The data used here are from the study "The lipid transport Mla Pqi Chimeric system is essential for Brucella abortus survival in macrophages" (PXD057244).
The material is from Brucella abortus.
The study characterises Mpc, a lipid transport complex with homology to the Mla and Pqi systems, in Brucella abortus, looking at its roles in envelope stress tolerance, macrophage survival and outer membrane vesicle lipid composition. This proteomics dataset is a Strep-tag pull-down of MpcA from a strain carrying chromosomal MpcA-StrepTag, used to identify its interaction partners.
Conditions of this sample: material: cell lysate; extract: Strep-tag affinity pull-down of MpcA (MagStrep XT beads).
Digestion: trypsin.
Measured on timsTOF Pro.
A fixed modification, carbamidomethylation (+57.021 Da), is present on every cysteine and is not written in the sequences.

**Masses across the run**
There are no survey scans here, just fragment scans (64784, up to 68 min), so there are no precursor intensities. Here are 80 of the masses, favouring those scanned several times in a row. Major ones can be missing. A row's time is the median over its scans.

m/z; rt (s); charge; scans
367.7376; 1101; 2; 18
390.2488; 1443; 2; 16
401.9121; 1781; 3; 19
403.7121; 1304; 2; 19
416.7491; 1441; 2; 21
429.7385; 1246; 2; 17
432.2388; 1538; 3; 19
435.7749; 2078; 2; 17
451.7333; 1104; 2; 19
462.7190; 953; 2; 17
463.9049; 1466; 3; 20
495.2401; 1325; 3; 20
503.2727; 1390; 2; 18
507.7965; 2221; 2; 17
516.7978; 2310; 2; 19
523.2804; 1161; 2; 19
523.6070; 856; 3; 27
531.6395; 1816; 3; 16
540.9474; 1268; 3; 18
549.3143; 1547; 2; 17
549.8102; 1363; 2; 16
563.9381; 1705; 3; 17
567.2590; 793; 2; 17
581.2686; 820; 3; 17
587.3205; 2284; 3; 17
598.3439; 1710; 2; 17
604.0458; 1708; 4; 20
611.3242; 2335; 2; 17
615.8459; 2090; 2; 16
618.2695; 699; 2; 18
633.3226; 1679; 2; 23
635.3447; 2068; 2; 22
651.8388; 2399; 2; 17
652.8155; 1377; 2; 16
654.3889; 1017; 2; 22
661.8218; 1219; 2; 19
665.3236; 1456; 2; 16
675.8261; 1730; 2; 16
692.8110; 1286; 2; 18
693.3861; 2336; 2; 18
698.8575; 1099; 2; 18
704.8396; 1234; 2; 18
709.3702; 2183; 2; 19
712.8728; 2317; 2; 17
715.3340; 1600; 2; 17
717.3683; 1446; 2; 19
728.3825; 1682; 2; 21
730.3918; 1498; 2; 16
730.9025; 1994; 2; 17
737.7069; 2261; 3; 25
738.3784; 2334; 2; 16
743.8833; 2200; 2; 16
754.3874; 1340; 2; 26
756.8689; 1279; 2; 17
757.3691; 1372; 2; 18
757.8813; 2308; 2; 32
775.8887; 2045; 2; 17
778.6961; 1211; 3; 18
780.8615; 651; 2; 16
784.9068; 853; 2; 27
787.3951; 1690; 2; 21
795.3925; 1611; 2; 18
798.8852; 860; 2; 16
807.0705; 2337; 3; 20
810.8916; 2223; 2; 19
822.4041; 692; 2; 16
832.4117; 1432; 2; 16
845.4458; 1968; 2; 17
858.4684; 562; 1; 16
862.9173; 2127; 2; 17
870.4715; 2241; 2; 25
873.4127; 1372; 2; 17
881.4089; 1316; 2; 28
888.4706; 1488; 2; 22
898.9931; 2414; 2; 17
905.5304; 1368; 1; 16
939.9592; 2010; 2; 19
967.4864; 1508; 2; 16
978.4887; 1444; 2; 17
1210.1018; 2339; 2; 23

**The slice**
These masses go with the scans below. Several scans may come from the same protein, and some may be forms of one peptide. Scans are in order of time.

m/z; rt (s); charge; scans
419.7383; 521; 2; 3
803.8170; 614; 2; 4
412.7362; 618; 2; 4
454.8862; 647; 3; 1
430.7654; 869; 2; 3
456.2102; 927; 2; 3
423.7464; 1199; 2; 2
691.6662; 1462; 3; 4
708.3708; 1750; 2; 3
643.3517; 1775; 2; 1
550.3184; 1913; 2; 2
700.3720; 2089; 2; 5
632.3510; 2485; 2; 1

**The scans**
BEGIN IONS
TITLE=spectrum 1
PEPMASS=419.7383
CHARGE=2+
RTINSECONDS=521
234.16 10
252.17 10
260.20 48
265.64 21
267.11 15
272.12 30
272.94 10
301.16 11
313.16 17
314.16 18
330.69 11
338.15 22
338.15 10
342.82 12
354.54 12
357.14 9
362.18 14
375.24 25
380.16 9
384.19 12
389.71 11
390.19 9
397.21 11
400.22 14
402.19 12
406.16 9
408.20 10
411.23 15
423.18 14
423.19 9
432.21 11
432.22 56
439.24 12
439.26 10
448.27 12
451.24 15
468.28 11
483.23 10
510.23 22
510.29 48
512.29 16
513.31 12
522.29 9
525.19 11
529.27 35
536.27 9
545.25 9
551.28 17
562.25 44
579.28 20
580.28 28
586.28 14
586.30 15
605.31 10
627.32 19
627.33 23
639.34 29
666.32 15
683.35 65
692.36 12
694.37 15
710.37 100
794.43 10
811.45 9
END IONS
Sequence: no confident match

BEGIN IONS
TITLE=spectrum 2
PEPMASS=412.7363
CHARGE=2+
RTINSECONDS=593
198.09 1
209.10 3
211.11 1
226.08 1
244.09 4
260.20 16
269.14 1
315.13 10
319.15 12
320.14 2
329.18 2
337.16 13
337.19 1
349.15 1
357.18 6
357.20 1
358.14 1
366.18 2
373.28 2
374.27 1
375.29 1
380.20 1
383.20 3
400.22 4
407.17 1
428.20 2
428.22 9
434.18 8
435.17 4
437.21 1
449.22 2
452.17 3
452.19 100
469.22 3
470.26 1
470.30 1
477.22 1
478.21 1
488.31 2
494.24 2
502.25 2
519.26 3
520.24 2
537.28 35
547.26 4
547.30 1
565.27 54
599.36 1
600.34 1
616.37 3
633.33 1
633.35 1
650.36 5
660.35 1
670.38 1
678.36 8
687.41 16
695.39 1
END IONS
Sequence: HAQDIIK
Estimated confidence: secure
Not ruled out: none close
Peak annotations: b4 at 452.19, b5 at 565.27, a5 at 537.28, y2 at 260.20, y6 at 687.41, b3 at 337.16, b3-18 at 319.15, AQD internal at 315.13, b6 at 678.36, b4-18 at 434.18, QDI internal at 357.18, a6 at 650.36, b5-18 at 547.26, QD internal at 244.09, b2 at 209.10, y5 at 616.37, b3-17 at 320.14, y3 at 373.28, y4 at 488.31, b6-18 at 660.35, QDII internal at 470.26, y4-18 at 470.30, y6-17 at 670.38

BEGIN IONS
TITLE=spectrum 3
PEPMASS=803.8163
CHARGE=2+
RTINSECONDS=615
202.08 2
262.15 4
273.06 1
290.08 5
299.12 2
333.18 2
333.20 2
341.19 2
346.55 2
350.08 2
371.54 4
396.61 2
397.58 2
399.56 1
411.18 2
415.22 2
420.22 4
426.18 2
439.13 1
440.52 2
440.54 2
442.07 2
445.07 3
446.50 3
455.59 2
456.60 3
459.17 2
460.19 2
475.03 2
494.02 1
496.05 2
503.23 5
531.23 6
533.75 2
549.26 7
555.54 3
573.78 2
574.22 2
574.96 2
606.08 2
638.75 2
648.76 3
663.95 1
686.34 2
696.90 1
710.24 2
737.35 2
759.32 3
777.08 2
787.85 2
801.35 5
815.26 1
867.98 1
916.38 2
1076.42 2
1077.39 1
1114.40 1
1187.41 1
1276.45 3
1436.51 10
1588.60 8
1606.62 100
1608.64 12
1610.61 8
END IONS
Sequence: GICEACDDHESASR
Estimated confidence: secure
Not ruled out: none close
Peak annotations: p at 1606.62, y12 at 1436.51, y5 at 549.26, b5 at 531.23, y7 at 801.35, y4 at 420.22, y2 at 262.15, y8 at 916.38, b4 at 460.19, y6 at 686.34, y12-17^2 at 710.24, y11^2 at 638.75, y10^2 at 574.22, y9 at 1076.42, y3 at 333.18, b10 at 1187.41

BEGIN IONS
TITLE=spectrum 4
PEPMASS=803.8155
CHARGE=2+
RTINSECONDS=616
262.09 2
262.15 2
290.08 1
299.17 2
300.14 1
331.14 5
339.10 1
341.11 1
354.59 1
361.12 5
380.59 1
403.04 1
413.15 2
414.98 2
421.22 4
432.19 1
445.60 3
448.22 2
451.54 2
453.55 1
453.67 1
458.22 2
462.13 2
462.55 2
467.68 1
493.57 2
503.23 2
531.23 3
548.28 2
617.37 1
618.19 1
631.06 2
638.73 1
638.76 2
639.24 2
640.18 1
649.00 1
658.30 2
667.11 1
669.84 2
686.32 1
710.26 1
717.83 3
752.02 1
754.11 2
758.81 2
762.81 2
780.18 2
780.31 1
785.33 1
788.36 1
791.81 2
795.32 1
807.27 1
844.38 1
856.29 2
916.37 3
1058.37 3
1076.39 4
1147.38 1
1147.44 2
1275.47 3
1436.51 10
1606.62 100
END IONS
The same precursor as scan 3 and at about the same time. Shared peaks include scan 3's y2, y6, y8, y11^2 and y12.
Sequence: GICEACDDHESASR
Estimated confidence: probable
Not ruled out: none close
Peak annotations: p at 1606.62, y12 at 1436.51, b3 at 331.14, y9 at 1076.39, b9 at 1058.37, y8 at 916.37, y10 at 1147.44, y11^2 at 638.76, y2 at 262.15, y6 at 686.32, y12-17^2 at 710.26

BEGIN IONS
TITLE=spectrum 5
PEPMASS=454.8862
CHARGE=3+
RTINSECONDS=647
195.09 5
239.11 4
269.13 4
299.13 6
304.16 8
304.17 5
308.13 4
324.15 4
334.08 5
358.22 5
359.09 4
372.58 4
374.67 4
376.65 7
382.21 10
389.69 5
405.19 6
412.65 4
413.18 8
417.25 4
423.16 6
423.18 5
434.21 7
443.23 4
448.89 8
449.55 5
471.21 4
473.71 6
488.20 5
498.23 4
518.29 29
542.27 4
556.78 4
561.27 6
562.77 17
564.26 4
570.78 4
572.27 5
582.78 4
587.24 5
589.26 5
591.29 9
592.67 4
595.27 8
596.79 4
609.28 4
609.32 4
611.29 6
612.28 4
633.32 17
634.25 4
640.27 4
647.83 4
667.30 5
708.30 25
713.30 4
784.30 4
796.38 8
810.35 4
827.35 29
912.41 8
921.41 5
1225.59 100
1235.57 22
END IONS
Sequence: HTGRDYDTIER
Estimated confidence: secure
Not ruled out: none close
Peak annotations: y10 at 1225.59, y4 at 518.29, b7-18 at 827.35, y5 at 633.32, y9^2 at 562.77, y6 at 796.38, p-18^3 at 448.89, y2 at 304.16, b8^2 at 473.71, b7^2 at 423.18, y6-18^2 at 389.69, b6-17 at 713.30, b2 at 239.11, y3 at 417.25

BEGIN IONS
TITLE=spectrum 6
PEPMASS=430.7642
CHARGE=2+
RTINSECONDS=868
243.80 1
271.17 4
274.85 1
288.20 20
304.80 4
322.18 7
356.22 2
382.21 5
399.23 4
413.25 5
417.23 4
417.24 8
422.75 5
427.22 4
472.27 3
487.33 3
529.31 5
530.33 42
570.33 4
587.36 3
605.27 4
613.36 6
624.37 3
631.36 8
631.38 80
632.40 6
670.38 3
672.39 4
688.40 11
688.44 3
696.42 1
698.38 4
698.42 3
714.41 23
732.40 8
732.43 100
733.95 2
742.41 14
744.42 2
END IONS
Sequence: KTTLELR
Estimated confidence: secure
Not ruled out: none close
Peak annotations: y6 at 732.43, y5 at 631.38, y4 at 530.33, y6-18 at 714.41, y2 at 288.20, y3 at 417.24, y5-18 at 613.36, y2-17 at 271.17, y3-18 at 399.23, LEL internal at 356.22

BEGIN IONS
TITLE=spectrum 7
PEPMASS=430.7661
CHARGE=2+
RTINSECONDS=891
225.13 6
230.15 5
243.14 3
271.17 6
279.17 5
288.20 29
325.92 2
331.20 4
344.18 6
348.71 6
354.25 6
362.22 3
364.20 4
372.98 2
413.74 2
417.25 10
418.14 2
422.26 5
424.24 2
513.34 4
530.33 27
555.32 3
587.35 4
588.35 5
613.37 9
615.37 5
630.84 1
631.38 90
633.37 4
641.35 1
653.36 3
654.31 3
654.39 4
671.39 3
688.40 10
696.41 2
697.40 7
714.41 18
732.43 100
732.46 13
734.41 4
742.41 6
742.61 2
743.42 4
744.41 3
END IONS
Same precursor as scan 6 and at about the same time. Shared peaks include scan 6's y2, y3, y4, y5 and y6.
Sequence: KTTLELR
Estimated confidence: secure
Not ruled out: none close
Peak annotations: y6 at 732.43, y5 at 631.38, y2 at 288.20, y4 at 530.33, y6-18 at 714.41, y3 at 417.25, y5-18 at 613.37, TLE internal at 344.18, y2-17 at 271.17, b2 at 230.15, b3 at 331.20, b5-18 at 555.32

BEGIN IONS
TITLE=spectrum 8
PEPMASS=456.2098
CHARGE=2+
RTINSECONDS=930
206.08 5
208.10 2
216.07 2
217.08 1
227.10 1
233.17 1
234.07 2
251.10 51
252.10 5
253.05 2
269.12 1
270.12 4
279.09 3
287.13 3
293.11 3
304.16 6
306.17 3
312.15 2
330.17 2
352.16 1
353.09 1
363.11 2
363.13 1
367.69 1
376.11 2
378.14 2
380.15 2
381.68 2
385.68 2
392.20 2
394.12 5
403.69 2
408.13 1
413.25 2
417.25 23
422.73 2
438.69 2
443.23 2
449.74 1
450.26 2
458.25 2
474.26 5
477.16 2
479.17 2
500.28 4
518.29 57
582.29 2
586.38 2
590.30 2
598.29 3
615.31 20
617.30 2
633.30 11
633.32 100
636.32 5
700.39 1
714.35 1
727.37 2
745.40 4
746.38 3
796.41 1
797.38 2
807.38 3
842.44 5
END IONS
Against scan 5, the neutral mass is about 451.23 Da lighter. The peaks in common include that scan's y2, y3, y4 and y5.
Sequence: DYDTIER
Estimated confidence: secure
Not ruled out: none close
Peak annotations: y5 at 633.32, y4 at 518.29, a2 at 251.10, y3 at 417.25, y5-18 at 615.31, y2 at 304.16, b3 at 394.12, y4-18 at 500.28, y2-17 at 287.13, b2 at 279.09, DTI internal at 330.17, b4-18 at 477.16, b3-18 at 376.11

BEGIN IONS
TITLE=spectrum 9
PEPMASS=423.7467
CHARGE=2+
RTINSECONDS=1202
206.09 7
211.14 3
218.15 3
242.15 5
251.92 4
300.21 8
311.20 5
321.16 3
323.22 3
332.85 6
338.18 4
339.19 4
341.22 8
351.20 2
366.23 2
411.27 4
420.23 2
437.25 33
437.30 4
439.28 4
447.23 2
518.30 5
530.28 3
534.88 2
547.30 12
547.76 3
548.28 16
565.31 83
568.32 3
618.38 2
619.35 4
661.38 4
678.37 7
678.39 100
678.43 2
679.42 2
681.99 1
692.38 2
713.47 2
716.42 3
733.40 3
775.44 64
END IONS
Sequence: APLQVYR
Estimated confidence: secure
Not ruled out: none close
Peak annotations: y5 at 678.39, y4 at 565.31, y6 at 775.44, y3 at 437.25, y4-17 at 548.28, y4-18 at 547.30, LQV internal at 341.22, LQ internal at 242.15, y2 at 338.18, y2-17 at 321.16, PL internal at 211.14, y3-17 at 420.23

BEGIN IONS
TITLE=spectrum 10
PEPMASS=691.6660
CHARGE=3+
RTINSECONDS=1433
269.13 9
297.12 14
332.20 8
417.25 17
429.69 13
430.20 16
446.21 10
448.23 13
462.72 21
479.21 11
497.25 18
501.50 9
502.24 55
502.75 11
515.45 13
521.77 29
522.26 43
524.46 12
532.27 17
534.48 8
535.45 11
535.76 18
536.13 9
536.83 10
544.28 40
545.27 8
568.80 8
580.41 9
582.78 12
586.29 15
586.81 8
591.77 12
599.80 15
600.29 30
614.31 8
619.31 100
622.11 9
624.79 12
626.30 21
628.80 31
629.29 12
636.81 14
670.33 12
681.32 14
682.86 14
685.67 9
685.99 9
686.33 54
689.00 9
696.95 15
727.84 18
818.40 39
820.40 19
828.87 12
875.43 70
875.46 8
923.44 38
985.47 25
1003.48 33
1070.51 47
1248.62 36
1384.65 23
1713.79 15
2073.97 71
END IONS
Sequence: IM(+15.99)VHQPSGGFQGQASDIER
Estimated confidence: secure
Not ruled out: none close
Peak annotations: y5 at 619.31, y8 at 875.43, y9^2 at 502.24, b10 at 1070.51, y7 at 818.40, b9 at 923.44, y9 at 1003.48, y9-18 at 985.47, b4 at 497.25, b10^2 at 535.76, b14^2 at 727.84, y3 at 417.25, y4 at 532.27, b11^2 at 599.80, y16 at 1713.79, b16^2 at 828.87, p-64^3 at 670.33, p-17^3 at 685.99, p-18^3 at 685.67, a3 at 332.20

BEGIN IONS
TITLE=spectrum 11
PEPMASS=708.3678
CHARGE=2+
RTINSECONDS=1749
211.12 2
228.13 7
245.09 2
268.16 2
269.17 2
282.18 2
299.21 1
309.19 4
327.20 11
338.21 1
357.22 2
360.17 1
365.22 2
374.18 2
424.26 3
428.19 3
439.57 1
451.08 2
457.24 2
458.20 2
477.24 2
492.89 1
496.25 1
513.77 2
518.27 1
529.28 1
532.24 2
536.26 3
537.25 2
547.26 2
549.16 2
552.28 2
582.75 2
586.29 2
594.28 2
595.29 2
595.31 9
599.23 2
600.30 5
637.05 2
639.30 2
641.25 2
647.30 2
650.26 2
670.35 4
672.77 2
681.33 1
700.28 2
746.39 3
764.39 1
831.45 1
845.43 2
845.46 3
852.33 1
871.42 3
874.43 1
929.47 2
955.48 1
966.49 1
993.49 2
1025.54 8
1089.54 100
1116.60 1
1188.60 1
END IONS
Sequence: NLVPM(+15.99)VVEQTNR
Estimated confidence: secure
Not ruled out: none close
Peak annotations: y9 at 1089.54, b3 at 327.20, y9-64 at 1025.54, b2 at 228.13, b3-18 at 309.19, b6 at 670.35, y7 at 845.46, b4 at 424.26, y9-18^2 at 536.26, y6 at 746.39, y5 at 647.30, PM(+15.99) internal at 245.09, y10-17^2 at 586.29, y4 at 518.27, a3 at 299.21, y10 at 1188.60

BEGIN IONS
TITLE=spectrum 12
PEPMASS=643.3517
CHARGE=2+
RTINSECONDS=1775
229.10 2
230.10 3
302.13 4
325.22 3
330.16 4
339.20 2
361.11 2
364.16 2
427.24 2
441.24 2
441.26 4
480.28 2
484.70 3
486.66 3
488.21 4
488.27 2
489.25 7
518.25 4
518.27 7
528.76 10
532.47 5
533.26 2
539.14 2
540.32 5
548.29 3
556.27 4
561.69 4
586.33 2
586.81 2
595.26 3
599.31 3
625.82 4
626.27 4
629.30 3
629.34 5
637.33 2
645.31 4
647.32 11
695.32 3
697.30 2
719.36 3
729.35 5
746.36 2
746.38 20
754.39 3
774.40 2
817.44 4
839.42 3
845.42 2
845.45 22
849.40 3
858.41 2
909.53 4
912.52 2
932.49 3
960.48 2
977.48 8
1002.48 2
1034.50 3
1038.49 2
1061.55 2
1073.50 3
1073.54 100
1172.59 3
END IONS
Relative to scan 11, this peptide measures about 130.03 Da lighter. Recurring here: scan 11's y4, y6 and y7. Moved by the same mass: scan 11's b6 to 540.32 (b5 here).
Sequence: LVPMVVEQTNR
Estimated confidence: secure
Not ruled out: none close
Peak annotations: y9 at 1073.54, y7 at 845.45, y6 at 746.38, y5 at 647.32, y9-17^2 at 528.76, y4 at 518.27, b5 at 540.32, y6-17 at 729.35, b4 at 441.26, y5-18 at 629.30, y10 at 1172.59, y10^2 at 586.81, PM internal at 229.10

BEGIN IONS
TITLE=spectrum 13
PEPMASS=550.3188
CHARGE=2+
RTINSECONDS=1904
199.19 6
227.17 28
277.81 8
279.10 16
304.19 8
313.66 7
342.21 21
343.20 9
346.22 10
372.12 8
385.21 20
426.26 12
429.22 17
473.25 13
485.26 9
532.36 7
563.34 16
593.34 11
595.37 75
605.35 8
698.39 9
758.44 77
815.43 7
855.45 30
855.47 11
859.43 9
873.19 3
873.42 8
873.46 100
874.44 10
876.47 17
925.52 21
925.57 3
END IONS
Sequence: LLDYGLIHR
Estimated confidence: secure
Not ruled out: none close
Peak annotations: y7 at 873.46, y6 at 758.44, y5 at 595.37, y7-18 at 855.45, b2 at 227.17, b8 at 925.52, b3 at 342.21, y8-17^2 at 485.26

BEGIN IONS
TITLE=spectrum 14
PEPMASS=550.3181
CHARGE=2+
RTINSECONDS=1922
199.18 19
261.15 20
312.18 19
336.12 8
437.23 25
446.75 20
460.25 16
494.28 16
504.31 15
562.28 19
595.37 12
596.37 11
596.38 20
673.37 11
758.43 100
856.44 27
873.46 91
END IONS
Same precursor as scan 13 and at about the same time. The peaks in common include that scan's y5, y6 and y7.
Sequence: LLDYGLIHR
Estimated confidence: secure
Not ruled out: none close
Peak annotations: y6 at 758.43, y7 at 873.46, y7^2 at 437.23, a2 at 199.18, y2 at 312.18, b5 at 562.28, y5 at 595.37, DYG internal at 336.12

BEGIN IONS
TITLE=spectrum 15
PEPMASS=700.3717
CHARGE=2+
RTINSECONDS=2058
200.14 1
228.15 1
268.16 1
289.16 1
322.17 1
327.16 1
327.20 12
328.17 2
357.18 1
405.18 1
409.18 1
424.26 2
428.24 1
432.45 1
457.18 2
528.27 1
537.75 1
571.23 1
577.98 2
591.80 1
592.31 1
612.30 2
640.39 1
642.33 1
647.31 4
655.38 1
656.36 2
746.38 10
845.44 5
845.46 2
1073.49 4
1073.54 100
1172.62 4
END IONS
Compared with scan 11, this peptide measures about 15.99 Da lighter. Shared peaks include that scan's b3, b4, y5, y6 and y7. Shifted by that mass: that scan's y9 to 1073.54, y10 to 1172.62.
Sequence: NLVPMVVEQTNR
Estimated confidence: secure
Not ruled out: none close
Peak annotations: y9 at 1073.54, b3 at 327.20, y6 at 746.38, y7 at 845.44, y5 at 647.31, y10 at 1172.62, VPM internal at 328.17, b4 at 424.26, y9-18^2 at 528.27, y2 at 289.16, a2 at 200.14

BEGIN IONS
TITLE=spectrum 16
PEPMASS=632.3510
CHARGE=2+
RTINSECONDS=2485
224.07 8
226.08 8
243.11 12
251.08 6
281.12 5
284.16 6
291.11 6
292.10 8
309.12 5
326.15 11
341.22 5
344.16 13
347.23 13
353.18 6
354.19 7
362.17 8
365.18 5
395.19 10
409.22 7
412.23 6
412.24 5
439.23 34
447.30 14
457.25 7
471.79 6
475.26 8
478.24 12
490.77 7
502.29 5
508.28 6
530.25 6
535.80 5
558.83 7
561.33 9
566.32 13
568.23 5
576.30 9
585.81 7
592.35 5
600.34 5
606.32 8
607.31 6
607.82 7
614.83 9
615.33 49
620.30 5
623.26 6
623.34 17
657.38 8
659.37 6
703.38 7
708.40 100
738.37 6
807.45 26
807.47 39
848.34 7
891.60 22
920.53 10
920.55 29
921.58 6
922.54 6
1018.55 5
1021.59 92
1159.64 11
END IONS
Sequence: NQTLVFDVLSK
Estimated confidence: secure
Not ruled out: none close
Peak annotations: y6 at 708.40, y9 at 1021.59, b4-18 at 439.23, y8 at 920.55, y7 at 807.45, p-18^2 at 623.34, b3 at 344.16, y3 at 347.23, y10-18^2 at 566.32, b2 at 243.11, b3-18 at 326.15, y5 at 561.33, VFD internal at 362.17, LVFD internal at 475.26, b2-17 at 226.08, b6 at 703.38, y9-18^2 at 502.29

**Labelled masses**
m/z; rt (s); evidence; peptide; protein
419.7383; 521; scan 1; not assigned; -
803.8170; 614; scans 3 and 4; GICEACDDHESASR; Transcriptional regulator, Fur family (Q576J8)
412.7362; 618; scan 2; HAQDIIK; clpP
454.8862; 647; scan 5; HTGRDYDTIER; clpP
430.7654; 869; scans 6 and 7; KTTLELR; Transcriptional regulator, Fur family (Q576J8)
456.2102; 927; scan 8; DYDTIER; clpP
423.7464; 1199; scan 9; APLQVYR; Transcriptional regulator, Fur family (Q576J8)
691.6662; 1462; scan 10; IM(+15.99)VHQPSGGFQGQASDIER; clpP
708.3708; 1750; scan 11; NLVPM(+15.99)VVEQTNR; clpP
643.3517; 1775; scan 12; LVPMVVEQTNR; clpP
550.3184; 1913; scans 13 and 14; LLDYGLIHR; Transcriptional regulator, Fur family (Q576J8)
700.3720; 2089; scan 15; NLVPMVVEQTNR; clpP
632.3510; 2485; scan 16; NQTLVFDVLSK; Transcriptional regulator, Fur family (Q576J8)

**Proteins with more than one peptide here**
- Scans 2, 5, 8, 10, 11, 12 and 15: 6 peptides of ATP-dependent Clp protease proteolytic subunit (clpP, Q9L7X6). These scans cover residues 10-21, 128-153 and 165-175 of its 209 residues.
- Scans 3, 4, 6, 7, 9, 13, 14 and 16: 5 peptides of Transcriptional regulator, Fur family (BruAb2_1062, Q576J8). These scans cover residues 16-26, 47-53, 58-66 and 123-143 of its 145 residues.